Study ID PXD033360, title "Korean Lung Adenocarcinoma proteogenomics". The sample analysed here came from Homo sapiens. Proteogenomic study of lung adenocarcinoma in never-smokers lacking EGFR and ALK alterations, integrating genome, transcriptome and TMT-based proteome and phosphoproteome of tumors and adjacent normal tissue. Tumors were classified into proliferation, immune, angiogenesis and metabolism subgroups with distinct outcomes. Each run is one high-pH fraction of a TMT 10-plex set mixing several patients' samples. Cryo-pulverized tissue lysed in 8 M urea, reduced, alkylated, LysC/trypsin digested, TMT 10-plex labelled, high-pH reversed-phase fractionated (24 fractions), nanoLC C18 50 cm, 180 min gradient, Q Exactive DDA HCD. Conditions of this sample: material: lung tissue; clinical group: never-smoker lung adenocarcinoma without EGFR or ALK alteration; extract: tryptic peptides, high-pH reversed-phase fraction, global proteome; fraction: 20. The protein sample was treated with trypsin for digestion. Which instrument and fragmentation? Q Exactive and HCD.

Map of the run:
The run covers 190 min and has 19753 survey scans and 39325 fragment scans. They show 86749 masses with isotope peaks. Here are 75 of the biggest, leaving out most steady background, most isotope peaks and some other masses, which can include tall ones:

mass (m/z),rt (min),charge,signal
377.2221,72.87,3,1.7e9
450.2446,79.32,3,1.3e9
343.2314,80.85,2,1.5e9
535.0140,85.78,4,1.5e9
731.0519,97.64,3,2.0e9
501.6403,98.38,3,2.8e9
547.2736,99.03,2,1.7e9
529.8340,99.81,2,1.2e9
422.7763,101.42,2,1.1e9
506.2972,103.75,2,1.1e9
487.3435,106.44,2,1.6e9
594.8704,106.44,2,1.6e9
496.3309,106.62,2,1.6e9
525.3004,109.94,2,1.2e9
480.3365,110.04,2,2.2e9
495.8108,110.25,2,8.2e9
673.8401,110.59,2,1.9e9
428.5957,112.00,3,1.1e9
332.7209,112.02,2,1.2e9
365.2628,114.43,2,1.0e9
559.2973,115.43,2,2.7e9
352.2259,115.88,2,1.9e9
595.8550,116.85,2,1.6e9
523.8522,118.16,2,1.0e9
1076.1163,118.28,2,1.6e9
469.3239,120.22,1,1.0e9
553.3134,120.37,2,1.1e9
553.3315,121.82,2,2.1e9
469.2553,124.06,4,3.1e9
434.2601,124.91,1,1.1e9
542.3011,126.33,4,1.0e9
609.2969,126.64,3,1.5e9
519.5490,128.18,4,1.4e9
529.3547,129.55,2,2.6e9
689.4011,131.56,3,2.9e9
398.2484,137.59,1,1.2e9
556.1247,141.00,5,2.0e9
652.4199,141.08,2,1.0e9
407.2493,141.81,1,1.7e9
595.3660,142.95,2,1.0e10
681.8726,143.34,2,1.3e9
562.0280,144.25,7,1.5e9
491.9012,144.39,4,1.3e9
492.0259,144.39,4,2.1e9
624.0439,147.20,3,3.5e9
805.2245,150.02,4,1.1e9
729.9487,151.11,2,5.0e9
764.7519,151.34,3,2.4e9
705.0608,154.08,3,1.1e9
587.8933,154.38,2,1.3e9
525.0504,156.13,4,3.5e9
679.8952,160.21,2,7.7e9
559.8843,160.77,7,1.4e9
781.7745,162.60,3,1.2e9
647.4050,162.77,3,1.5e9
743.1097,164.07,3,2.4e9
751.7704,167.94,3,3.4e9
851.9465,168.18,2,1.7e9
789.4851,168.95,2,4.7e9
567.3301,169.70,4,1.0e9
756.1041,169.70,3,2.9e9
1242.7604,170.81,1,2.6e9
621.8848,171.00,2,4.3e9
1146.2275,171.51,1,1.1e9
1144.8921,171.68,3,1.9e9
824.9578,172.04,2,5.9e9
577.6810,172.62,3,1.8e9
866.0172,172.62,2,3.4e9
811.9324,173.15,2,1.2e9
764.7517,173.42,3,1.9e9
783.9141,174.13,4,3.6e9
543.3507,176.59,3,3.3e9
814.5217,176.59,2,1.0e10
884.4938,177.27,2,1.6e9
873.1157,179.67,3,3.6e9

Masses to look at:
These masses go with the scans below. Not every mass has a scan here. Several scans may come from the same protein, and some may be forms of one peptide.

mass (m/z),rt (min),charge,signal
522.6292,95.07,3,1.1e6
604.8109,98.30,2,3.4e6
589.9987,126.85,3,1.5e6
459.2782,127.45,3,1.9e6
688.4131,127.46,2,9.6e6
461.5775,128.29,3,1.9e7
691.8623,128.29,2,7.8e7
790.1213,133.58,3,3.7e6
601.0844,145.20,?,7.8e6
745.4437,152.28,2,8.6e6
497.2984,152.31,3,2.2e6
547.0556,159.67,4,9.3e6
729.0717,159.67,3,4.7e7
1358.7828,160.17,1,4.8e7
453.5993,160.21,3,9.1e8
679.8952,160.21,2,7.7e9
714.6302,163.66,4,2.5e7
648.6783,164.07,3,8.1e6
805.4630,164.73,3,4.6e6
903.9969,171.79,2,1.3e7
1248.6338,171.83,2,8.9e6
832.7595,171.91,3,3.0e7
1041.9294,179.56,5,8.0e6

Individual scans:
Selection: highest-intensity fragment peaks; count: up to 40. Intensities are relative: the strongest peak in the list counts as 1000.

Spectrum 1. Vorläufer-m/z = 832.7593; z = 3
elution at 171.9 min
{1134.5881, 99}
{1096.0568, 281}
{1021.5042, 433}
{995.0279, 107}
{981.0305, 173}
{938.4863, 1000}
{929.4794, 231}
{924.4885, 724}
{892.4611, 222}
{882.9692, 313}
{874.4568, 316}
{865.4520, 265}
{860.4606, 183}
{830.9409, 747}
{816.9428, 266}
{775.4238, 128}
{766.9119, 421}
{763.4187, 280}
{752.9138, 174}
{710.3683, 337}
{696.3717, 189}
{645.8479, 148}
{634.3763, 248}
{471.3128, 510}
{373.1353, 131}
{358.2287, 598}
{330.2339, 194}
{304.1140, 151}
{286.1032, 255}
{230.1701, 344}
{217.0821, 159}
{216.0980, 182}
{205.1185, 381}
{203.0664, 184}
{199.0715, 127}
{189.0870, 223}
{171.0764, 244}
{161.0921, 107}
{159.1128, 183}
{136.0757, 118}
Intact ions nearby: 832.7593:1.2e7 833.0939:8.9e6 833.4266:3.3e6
Proposed peptide: (+229.16)-QLYEEEIRELQSQISDTSV (almost certain, 99%)
Peak identities: y(2) +SV at 205.12, b(1) +(+229.16)-Q at 358.23, b(2) +L at 471.31, b(3) +Y at 634.38, b(4) +E at 763.42, b(5) +E at 892.46, b(6) +E at 1021.50, b(7) +I at 1134.59, b(8)²⁺ +R at 645.85, b(9)²⁺ +E at 710.37, b(10)²⁺ +L at 766.91, b(11)²⁺ +Q at 830.94, b(12)²⁺ +S at 874.46, b(13)²⁺ +Q at 938.49, b(14)²⁺ +I at 995.03, b(16)²⁺ +SD at 1096.06, b(12)-H2O²⁺ at 865.45, b(13)-H2O²⁺ at 929.48, a(1) at 330.23, internal-TS-CO at 161.09, internal-TS-H2O at 171.08, internal-TS at 189.09, internal-DT-H2O at 199.07, internal-SD at 203.07, internal-QS at 216.10, internal-DT at 217.08, internal-SDT-H2O at 286.10, internal-SDT at 304.11, imm Y at 136.08, cleaved tag at 230.17

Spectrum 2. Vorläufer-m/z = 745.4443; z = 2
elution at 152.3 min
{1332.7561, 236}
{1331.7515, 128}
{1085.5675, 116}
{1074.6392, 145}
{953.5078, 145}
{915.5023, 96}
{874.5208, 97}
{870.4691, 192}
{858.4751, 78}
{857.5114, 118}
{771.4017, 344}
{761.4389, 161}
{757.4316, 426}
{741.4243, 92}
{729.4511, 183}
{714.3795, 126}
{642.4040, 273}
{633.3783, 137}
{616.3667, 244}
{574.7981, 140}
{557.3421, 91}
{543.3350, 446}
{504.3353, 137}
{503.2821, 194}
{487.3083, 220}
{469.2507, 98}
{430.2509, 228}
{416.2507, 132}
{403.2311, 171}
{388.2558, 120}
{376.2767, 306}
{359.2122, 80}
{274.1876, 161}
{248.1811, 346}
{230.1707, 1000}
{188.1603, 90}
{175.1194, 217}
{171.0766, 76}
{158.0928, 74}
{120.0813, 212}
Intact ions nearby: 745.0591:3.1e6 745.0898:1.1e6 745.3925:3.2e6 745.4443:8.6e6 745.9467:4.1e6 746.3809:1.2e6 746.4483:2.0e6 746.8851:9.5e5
Proposed peptide: (+229.16)-WSLLQQ(+0.98)QK(+229.16) (almost certain, 99%)
Peak identities: y(1) +K(+229.16) at 376.28, y(2) +Q at 504.34, y(3) +Q(+0.98) at 633.38, y(4) +Q at 761.44, y(5) +L at 874.52, y(7) +SL at 1074.64, b(1) +(+229.16)-W at 416.25, b(2) +S at 503.28, b(3) +L at 616.37, b(4) +L at 729.45, b(5) +Q at 857.51, y(2)-NH3 at 487.31, a(1) at 388.26, cleaved tag at 230.17

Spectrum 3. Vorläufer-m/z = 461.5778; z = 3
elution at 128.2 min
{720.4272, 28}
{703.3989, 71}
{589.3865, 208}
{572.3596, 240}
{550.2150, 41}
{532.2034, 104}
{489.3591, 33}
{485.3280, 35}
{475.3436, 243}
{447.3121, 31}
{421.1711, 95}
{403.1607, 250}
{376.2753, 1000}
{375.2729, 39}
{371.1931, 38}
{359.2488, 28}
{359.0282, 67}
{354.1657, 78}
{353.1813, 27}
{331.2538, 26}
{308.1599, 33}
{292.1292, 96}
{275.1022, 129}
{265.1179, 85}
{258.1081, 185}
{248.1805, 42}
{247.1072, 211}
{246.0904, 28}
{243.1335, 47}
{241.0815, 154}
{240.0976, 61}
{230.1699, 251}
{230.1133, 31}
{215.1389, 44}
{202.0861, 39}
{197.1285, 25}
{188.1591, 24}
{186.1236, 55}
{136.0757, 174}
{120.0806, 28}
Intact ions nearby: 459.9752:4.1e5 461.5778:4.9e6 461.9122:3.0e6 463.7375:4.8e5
Proposed peptide: EYQELMNVK(+229.16) (almost certain, 98%)
Peak identities: y(1) +K(+229.16) at 376.28, y(2) +V at 475.34, y(3) +N at 589.39, y(4) +M at 720.43, b(3) +EYQ at 421.17, b(4) +E at 550.22, y(1)-NH3 at 359.25, y(3)-NH3 at 572.36, y(4)-NH3 at 703.40, b(2)-H2O at 275.10, b(3)-H2O at 403.16, b(4)-H2O at 532.20, a(2) at 265.12, internal-EL-CO at 215.14, internal-QE-CO at 230.11, internal-QE-H2O at 240.10, internal-EL at 243.13, internal-MN at 246.09, internal-QE at 258.11, internal-YQ at 292.13, internal-QEL-H2O at 353.18, internal-QEL at 371.19, imm Y at 136.08, cleaved tag at 230.17

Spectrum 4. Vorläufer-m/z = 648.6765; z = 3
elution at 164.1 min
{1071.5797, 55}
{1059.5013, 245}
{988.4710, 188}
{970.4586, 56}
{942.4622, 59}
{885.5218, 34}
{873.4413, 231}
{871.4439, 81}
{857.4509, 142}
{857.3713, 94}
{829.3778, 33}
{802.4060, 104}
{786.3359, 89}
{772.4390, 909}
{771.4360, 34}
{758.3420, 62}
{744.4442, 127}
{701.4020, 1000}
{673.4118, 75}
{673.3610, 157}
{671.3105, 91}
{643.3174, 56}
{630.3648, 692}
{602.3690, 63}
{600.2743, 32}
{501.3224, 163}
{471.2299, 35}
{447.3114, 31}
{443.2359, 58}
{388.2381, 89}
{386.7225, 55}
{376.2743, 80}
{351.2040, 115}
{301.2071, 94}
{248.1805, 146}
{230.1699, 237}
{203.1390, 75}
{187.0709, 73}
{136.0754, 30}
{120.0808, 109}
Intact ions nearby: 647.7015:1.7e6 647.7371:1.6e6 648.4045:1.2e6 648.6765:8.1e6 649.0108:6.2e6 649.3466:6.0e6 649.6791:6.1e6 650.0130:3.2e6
Proposed peptide: (+229.16)-ASLEAAIADAEQRGELA (almost certain, 99%)
Peak identities: y(2) +LA at 203.14, y(6) at 673.36, y(7) +E at 802.41, y(8) +A at 873.44, y(9) +D at 988.47, y(10) +A at 1059.50, b(1) +(+229.16)-A at 301.21, b(2) +S at 388.24, b(3) +L at 501.32, b(4) +E at 630.36, b(5) +A at 701.40, b(6) +A at 772.44, b(7) +I at 885.52, b(9) +AD at 1071.58, b(15)²⁺ at 871.44, y(9)-H2O at 970.46, a(4) at 602.37, a(5) at 673.41, a(6) at 744.44, internal-AD at 187.07, internal-EQRG at 471.23, cleaved tag at 230.17

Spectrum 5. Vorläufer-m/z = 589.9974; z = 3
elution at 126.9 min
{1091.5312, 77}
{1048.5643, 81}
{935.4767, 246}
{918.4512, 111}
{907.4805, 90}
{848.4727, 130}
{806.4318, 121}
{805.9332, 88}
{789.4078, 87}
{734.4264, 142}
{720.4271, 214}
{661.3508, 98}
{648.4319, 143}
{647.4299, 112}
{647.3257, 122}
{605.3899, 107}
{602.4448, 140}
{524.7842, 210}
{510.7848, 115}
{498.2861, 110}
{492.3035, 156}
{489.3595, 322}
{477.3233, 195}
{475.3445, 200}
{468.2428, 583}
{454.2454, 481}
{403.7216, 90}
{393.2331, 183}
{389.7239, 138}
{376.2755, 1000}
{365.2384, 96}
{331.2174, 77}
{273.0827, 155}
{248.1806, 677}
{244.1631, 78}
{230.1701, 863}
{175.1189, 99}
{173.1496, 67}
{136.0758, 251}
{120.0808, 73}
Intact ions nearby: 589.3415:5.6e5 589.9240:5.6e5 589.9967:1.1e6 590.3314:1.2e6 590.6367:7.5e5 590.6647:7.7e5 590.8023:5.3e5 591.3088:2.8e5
Against scan 3, the neutral mass is about 385.26 Da heavier. The peaks in common include that scan's y(1), y(2) and y(4). Moved by the same mass: that scan's b(3) to 806.43 (b(4) here), b(4) to 935.48 (b(5) here).
Proposed peptide: (+229.16)-REYQELMNVK(+229.16) (almost certain, 99%)
Peak identities: y(1) +K(+229.16) at 376.28, y(2) +V at 475.34, y(4) +MN at 720.43, b(4) at 806.43, b(4)²⁺ at 403.72, b(5) +E at 935.48, b(5)²⁺ at 468.24, b(6) +L at 1048.56, b(6)²⁺ at 524.78, b(8)²⁺ +MN at 647.33, b(2)-NH3 at 498.29, b(3)-NH3 at 661.35, b(4)-NH3 at 789.41, b(5)-NH3 at 918.45, a(5) at 907.48, imm Y at 136.08, cleaved tag at 230.17

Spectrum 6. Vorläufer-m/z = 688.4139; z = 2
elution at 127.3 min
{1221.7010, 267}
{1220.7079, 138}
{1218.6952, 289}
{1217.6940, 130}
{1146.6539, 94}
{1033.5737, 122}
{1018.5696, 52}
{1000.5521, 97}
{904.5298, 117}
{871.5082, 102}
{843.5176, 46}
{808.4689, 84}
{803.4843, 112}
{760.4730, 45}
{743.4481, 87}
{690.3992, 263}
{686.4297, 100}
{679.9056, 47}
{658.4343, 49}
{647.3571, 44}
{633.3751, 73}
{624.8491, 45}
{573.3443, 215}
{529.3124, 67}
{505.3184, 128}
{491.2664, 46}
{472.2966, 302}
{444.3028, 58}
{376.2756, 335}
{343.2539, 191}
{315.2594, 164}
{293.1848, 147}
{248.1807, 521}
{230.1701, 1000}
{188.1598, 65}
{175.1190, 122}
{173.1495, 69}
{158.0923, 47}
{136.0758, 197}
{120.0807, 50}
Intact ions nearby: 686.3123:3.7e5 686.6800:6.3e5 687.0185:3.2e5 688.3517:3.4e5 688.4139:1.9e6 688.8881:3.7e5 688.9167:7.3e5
Proposed peptide: (+229.16)-LETLGQEK(+229.16) (almost certain, 99%)
Peak identities: y(1) +K(+229.16) at 376.28, y(2) +E at 505.32, y(3) +Q at 633.38, y(4) +G at 690.40, y(5) +L at 803.48, y(6) +T at 904.53, y(7) +E at 1033.57, b(1) +(+229.16)-L at 343.25, b(2) +E at 472.30, b(3) +T at 573.34, b(4) +L at 686.43, b(5) +G at 743.45, b(6) +Q at 871.51, b(7) +E at 1000.55, a(1) at 315.26, a(2) at 444.30, a(4) at 658.43, a(6) at 843.52, p-NH3²⁺ at 679.91, cleaved tag at 230.17

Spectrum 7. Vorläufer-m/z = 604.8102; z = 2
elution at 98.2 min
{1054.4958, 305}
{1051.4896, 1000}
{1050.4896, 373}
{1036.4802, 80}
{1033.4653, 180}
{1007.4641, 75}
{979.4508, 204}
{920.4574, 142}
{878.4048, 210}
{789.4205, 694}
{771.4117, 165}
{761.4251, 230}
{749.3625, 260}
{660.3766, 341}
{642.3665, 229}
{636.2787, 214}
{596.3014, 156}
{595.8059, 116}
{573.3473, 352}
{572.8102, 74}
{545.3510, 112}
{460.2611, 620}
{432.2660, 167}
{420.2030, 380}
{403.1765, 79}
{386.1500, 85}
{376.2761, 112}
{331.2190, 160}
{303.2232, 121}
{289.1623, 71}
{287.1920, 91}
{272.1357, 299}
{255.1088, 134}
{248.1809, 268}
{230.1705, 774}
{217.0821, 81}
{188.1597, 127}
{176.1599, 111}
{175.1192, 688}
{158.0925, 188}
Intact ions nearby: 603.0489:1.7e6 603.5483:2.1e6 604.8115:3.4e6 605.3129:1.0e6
Proposed peptide: (+229.16)-TEISEMNR (almost certain, 99%)
Peak identities: y(1) +R at 175.12, y(2) +N at 289.16, y(3) +M at 420.20, y(5) +SE at 636.28, y(6) +I at 749.36, y(7) +E at 878.40, b(1) +(+229.16)-T at 331.22, b(2) +E at 460.26, b(3) +I at 573.35, b(4) +S at 660.38, b(5) +E at 789.42, b(6) +M at 920.46, y(1)-NH3 at 158.09, y(2)-NH3 at 272.14, y(3)-NH3 at 403.18, b(4)-H2O at 642.37, b(5)-H2O at 771.41, a(1) at 303.22, a(2) at 432.27, a(3) at 545.35, a(5) at 761.43, p-H2O²⁺ at 595.81, p-NH3²⁺ at 596.30, internal-SE at 217.08, cleaved tag at 230.17

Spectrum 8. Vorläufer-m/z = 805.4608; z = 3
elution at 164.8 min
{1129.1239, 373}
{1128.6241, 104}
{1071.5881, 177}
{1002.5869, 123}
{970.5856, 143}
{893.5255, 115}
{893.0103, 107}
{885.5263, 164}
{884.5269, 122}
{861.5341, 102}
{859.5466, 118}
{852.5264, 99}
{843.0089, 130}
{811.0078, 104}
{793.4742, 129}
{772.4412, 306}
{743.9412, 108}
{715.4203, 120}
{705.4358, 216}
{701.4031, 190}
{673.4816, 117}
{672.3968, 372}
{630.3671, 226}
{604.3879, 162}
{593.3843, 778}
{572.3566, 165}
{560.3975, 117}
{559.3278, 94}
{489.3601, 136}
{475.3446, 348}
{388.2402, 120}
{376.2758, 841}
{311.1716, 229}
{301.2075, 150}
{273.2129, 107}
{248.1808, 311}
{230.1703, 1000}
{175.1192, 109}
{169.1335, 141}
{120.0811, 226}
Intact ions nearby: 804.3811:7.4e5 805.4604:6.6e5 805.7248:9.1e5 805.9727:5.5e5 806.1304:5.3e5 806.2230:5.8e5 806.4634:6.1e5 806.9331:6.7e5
Relative to scan 4, the neutral mass is about 470.35 Da heavier. Shared peaks include scan 4's b(1), b(2), b(4), b(5), b(6), b(7) and b(9). Moved by the same mass: scan 4's y(2) to 673.48 (y(4) here).
Proposed peptide: (+229.16)-ASLEAAIADAEQRGELAIK(+229.16) (almost certain, 99%)
Peak identities: y(1) +K(+229.16) at 376.28, y(2) +I at 489.36, y(3) +A at 560.40, y(4) +L at 673.48, y(6) +GE at 859.55, y(8)²⁺ +QR at 572.36, y(10)²⁺ +AE at 672.40, y(15)²⁺ at 893.01, b(1) +(+229.16)-A at 301.21, b(2) +S at 388.24, b(4) +LE at 630.37, b(5) +A at 701.40, b(6) +A at 772.44, b(7) +I at 885.53, b(9) +AD at 1071.59, a(1) at 273.21, cleaved tag at 230.17

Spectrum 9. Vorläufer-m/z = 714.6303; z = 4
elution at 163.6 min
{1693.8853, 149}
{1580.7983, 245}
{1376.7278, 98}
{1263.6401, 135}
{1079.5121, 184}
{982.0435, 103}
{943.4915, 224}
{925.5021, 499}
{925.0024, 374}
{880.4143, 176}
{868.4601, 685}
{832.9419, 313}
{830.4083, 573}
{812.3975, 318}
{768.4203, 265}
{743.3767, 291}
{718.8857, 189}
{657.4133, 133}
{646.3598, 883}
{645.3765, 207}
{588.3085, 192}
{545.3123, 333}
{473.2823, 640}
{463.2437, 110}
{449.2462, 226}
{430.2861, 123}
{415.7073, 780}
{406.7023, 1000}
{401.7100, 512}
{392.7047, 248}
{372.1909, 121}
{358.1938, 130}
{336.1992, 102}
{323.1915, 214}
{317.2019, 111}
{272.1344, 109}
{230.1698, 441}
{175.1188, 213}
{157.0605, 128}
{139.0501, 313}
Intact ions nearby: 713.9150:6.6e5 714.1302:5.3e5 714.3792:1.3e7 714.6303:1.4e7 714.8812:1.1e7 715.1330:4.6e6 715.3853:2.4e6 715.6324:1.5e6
Proposed peptide: (+229.16)-SLDM(+15.99)DSIIAEVK(+229.16)AQYEDIANR (almost certain, 99%)
Peak identities: y(1) +R at 175.12, y(4) +IAN at 473.28, y(5) +D at 588.31, y(7) +YE at 880.41, y(9) +AQ at 1079.51, y(10)²⁺ +K(+229.16) at 718.89, y(11)²⁺ +V at 768.42, y(12)²⁺ +E at 832.94, y(13)²⁺ +A at 868.46, y(14)²⁺ +I at 925.00, b(1) +(+229.16)-S at 317.20, b(2) +L at 430.29, b(3) +D at 545.31, y(2)-NH3 at 272.13, b(5)-CH4SO at 743.38, b(6)-CH4SO at 830.41, b(7)-CH4SO at 943.49, internal-AEVK(+229.16) at 657.41, cleaved tag at 230.17, y(14)²⁺ iso1 at 925.50

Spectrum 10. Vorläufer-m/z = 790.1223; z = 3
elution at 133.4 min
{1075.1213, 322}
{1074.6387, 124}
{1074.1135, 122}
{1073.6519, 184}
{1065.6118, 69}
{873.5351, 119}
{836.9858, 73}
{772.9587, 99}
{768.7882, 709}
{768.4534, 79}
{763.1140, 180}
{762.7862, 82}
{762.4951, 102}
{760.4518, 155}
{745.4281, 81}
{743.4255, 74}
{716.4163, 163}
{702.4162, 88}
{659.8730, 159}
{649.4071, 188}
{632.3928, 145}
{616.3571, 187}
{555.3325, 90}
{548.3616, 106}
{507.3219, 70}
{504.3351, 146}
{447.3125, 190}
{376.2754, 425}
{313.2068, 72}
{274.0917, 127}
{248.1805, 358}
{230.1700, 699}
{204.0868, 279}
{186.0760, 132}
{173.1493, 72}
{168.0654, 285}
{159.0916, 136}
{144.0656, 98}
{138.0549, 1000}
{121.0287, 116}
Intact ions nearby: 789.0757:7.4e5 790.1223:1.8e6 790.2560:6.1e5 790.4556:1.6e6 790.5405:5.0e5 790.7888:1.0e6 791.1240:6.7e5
Proposed peptide: (+229.16)-M(+15.99)LETK(+229.16)W(+31.99)SLLQQQK(+229.16) (highly likely, 85%)
Peak identities: y(1) +K(+229.16) at 376.28, y(2) +Q at 504.34, y(3) +Q at 632.39, y(4) +Q at 760.45, y(5) +L at 873.54, y(7) +SL at 1073.65, y(4)-NH3 at 743.43, b(3)-CH4SO at 555.33, p-CH4SO³⁺ at 768.79, imm W at 159.09, cleaved tag at 230.17

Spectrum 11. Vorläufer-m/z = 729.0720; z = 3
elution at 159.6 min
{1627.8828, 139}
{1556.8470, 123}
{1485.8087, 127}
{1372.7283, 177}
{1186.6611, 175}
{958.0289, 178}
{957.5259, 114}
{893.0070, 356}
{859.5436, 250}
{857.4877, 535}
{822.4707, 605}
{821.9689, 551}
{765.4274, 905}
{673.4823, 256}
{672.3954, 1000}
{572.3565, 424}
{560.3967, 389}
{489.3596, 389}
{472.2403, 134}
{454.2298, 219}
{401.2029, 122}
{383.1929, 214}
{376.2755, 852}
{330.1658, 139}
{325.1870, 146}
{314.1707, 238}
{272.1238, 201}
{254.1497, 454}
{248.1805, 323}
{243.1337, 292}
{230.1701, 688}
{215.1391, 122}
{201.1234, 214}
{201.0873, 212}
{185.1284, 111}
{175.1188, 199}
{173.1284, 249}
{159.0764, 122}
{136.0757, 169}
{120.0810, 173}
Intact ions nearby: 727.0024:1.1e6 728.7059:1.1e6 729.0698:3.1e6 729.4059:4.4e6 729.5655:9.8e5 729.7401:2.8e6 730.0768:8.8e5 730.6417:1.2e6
Relative to scan 8, this peptide measures about 229.17 Da lighter. Shared peaks include scan 8's y(1), y(2), y(3), y(4), y(6), y(8)²⁺, y(10)²⁺ and y(15)²⁺. Shifted by that mass: that scan's b(2) to 159.08, b(4) to 401.20, b(5) to 472.24.
Proposed peptide: ASLEAAIADAEQRGELAIK(+229.16) (almost certain, 99%)
Peak identities: y(1) +K(+229.16) at 376.28, y(2) +I at 489.36, y(3) +A at 560.40, y(4) +L at 673.48, y(6) +GE at 859.54, y(8)²⁺ +QR at 572.36, y(10)²⁺ +AE at 672.40, y(12)²⁺ +AD at 765.43, y(13)²⁺ +I at 821.97, y(14)²⁺ +A at 857.49, y(15)²⁺ +A at 893.01, y(16)²⁺ +E at 957.53, b(2) +AS at 159.08, b(4) +LE at 401.20, b(5) +A at 472.24, b(3)-H2O at 254.15, b(4)-H2O at 383.19, b(5)-H2O at 454.23, internal-SL-CO at 173.13, internal-AI at 185.13, internal-EA at 201.09, internal-SL at 201.12, internal-LE-CO at 215.14, internal-LE at 243.13, internal-EAA at 272.12, internal-LEA at 314.17, internal-SLE at 330.17, cleaved tag at 230.17, y(13)²⁺ iso1 at 822.47, y(16)²⁺ iso1 at 958.03

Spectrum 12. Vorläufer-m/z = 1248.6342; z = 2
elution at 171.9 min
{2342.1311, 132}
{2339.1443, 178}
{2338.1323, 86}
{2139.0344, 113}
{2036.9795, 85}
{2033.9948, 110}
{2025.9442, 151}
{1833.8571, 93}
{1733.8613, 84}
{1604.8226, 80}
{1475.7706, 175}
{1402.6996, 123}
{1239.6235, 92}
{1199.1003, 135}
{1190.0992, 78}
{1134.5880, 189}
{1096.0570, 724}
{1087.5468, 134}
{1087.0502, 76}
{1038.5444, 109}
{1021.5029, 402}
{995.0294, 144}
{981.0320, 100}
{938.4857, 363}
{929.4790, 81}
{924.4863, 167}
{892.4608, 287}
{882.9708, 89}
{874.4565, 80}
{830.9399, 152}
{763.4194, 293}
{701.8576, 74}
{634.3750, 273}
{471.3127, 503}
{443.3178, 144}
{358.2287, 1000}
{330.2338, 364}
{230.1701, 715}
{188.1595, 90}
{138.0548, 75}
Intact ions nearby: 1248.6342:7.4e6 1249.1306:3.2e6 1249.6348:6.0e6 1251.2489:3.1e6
The same neutral mass as scan 1, at another charge and at about the same time. Recurring here: scan 1's b(5), b(6), b(7), b(11)²⁺, b(12)²⁺, b(13)²⁺, b(14)²⁺ and b(16)²⁺.
Proposed peptide: (+229.16)-QLYEEEIRELQSQISDTSV (almost certain, 99%)
Peak identities: y(13) at 1475.77, y(14) +E at 1604.82, y(15) +E at 1733.86, y(17) +YE at 2025.94, y(18) +L at 2139.03, b(1) +(+229.16)-Q at 358.23, b(2) +L at 471.31, b(3) +Y at 634.38, b(4) +E at 763.42, b(5) +E at 892.46, b(6) +E at 1021.50, b(7) +I at 1134.59, b(11)²⁺ at 830.94, b(12)²⁺ +S at 874.46, b(13)²⁺ +Q at 938.49, b(14)²⁺ +I at 995.03, b(15)²⁺ +S at 1038.54, b(16)²⁺ +D at 1096.06, b(18)²⁺ +TS at 1190.10, b(9)-NH3 at 1402.70, b(9)-NH3²⁺ at 701.86, b(13)-H2O²⁺ at 929.48, b(16)-H2O²⁺ at 1087.05, b(16)-NH3²⁺ at 1087.55, a(1) at 330.23, a(2) at 443.32, p-H2O²⁺ at 1239.62, cleaved tag at 230.17

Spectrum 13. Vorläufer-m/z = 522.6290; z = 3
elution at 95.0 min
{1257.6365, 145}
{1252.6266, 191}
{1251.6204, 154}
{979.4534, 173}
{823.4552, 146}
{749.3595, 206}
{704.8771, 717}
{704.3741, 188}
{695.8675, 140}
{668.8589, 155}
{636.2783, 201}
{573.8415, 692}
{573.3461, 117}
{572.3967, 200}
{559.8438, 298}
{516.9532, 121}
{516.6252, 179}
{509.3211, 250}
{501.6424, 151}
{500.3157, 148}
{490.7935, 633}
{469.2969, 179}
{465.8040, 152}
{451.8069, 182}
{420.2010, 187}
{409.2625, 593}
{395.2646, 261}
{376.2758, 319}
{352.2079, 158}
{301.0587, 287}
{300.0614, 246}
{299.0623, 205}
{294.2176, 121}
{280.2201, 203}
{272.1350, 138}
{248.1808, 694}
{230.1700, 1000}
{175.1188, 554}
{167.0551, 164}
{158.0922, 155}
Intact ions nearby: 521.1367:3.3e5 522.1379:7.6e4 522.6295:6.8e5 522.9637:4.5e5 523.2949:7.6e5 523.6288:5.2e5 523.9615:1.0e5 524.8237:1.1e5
Compared with scan 7, this peptide measures about 357.26 Da heavier. The peaks in common include that scan's y(1), y(3), y(5) and y(6).
Proposed peptide: (+229.16)-K(+229.16)TEISEMNR (almost certain, 99%)
Peak identities: y(1) +R at 175.12, y(3) +MN at 420.20, y(5) +SE at 636.28, y(6) +I at 749.36, y(8) +TE at 979.45, b(1)²⁺ +(+229.16)-K(+229.16) at 294.22, b(3)²⁺ +TE at 409.26, b(4)²⁺ +I at 465.80, b(5)²⁺ +S at 509.32, b(6)²⁺ +E at 573.84, y(1)-NH3 at 158.09, y(2)-NH3 at 272.14, b(5)-H2O²⁺ at 500.32, p-H2O³⁺ at 516.63, p-NH3³⁺ at 516.95, cleaved tag at 230.17

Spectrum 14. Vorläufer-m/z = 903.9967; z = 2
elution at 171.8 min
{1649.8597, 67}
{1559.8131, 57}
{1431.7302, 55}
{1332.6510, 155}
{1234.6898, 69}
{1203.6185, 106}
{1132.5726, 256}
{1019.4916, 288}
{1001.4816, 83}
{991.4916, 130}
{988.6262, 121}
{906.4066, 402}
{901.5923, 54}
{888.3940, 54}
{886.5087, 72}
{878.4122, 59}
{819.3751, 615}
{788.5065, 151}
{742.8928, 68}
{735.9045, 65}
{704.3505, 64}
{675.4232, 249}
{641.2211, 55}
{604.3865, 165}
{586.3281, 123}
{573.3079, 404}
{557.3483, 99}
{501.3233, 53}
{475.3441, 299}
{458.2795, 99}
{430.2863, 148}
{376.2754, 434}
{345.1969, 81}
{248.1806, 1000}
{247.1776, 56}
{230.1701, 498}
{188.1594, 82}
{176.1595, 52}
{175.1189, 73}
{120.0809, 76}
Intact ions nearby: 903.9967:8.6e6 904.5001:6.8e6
Proposed peptide: (+229.16)-S(+27.99)LDMDSIIAEVK(+229.16) (highly likely, 90%)
Peak identities: y(1) +K(+229.16) at 376.28, y(2) +V at 475.34, y(3) +E at 604.39, y(4) +A at 675.42, y(5) +I at 788.51, y(6) +I at 901.59, y(7) +S at 988.63, y(9) +MD at 1234.69, b(1) +(+229.16)-S(+27.99) at 345.20, b(2) +L at 458.28, b(3) +D at 573.31, b(4) +M at 704.35, b(5) +D at 819.38, b(6) +S at 906.41, b(7) +I at 1019.49, b(8) +I at 1132.57, b(9) +A at 1203.62, b(10) +E at 1332.65, b(11) +V at 1431.73, b(6)-H2O at 888.39, b(7)-H2O at 1001.48, a(2) at 430.29, a(6) at 878.41, a(7) at 991.49, cleaved tag at 230.17

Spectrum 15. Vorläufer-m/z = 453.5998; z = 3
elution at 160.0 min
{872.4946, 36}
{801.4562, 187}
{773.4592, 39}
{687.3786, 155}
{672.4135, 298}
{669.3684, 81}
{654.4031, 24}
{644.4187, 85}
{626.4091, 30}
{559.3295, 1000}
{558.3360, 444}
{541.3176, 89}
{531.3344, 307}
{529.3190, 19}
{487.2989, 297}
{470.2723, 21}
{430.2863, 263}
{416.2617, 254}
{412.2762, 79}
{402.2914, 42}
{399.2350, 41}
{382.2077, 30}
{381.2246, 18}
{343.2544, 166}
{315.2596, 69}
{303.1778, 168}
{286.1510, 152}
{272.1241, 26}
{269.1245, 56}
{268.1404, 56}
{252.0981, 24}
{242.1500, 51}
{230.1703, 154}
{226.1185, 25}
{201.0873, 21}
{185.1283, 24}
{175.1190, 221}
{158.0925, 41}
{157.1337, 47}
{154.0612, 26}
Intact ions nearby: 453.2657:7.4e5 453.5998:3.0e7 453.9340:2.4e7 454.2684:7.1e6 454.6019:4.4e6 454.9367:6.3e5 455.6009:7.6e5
Proposed peptide: (+229.16)-LSELEAALQR (almost certain, 99%)
Peak identities: y(1) +R at 175.12, y(2) +Q at 303.18, y(3) +L at 416.26, y(4) +A at 487.30, y(5) +A at 558.34, y(6) +E at 687.38, b(1) +(+229.16)-L at 343.25, b(2) +S at 430.29, b(3) +E at 559.33, b(4) +L at 672.41, b(5) +E at 801.46, b(6) +A at 872.49, y(1)-NH3 at 158.09, y(2)-NH3 at 286.15, y(3)-NH3 at 399.24, y(4)-NH3 at 470.27, y(6)-H2O at 669.37, b(2)-H2O at 412.28, b(3)-H2O at 541.32, b(4)-H2O at 654.40, a(1) at 315.26, a(2) at 402.29, a(3) at 531.33, a(4) at 644.42, a(5) at 773.46, internal-AL-CO at 157.13, internal-AL at 185.13, internal-EA at 201.09, internal-LQ at 242.15, internal-EAA at 272.12, cleaved tag at 230.17

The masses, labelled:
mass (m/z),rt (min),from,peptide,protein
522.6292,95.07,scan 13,(+229.16)-K(+229.16)TEISEMNR,KRT8 (or a close relative)
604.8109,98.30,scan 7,(+229.16)-TEISEMNR,KRT8 (or a close relative)
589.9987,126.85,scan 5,(+229.16)-REYQELMNVK(+229.16),KRT8 (or a close relative)
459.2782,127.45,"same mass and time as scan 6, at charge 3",(+229.16)-LETLGQEK(+229.16),KRT8 (or a close relative)
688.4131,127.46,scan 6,(+229.16)-LETLGQEK(+229.16),KRT8 (or a close relative)
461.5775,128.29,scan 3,EYQELMNVK(+229.16),KRT8 (or a close relative)
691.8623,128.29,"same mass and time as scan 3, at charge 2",EYQELMNVK(+229.16),KRT8 (or a close relative)
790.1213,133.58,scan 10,(+229.16)-M(+15.99)LETK(+229.16)W(+31.99)SLLQQQK(+229.16),KRT8 (or a close relative)
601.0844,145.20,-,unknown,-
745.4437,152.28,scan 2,(+229.16)-WSLLQQ(+0.98)QK(+229.16),KRT8 (or a close relative)
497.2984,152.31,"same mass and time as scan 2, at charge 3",(+229.16)-WSLLQQ(+0.98)QK(+229.16),KRT8 (or a close relative)
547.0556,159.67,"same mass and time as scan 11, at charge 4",ASLEAAIADAEQRGELAIK(+229.16),KRT8 (or a close relative)
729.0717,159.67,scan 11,ASLEAAIADAEQRGELAIK(+229.16),KRT8 (or a close relative)
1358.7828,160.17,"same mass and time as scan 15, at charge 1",(+229.16)-LSELEAALQR,KRT8 (or a close relative)
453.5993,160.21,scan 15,(+229.16)-LSELEAALQR,KRT8 (or a close relative)
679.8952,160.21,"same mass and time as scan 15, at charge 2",(+229.16)-LSELEAALQR,KRT8 (or a close relative)
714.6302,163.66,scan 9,(+229.16)-SLDM(+15.99)DSIIAEVK(+229.16)AQYEDIANR,KRT8 (or a close relative)
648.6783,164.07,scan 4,(+229.16)-ASLEAAIADAEQRGELA,KRT8 (or a close relative)
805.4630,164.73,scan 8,(+229.16)-ASLEAAIADAEQRGELAIK(+229.16),KRT8 (or a close relative)
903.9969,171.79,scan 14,(+229.16)-S(+27.99)LDMDSIIAEVK(+229.16),KRT8 (or a close relative)
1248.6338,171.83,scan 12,(+229.16)-QLYEEEIRELQSQISDTSV,KRT8 (or a close relative)
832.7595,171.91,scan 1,(+229.16)-QLYEEEIRELQSQISDTSV,KRT8 (or a close relative)
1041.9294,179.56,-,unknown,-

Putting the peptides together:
- Scans 1, 2, 3, 4, 5, 6, 7, 8, 9, 10, 11, 12, 13, 14 and 15: 13 peptides of Keratin, type II cytoskeletal 8 (KRT8, P05787). These scans cover residues 118-130, 151-158, 226-244, 253-273, 304-312, 329-347, 353-362 and 372-381 of its 483 residues. 1 of the peptides could also come from a close relative.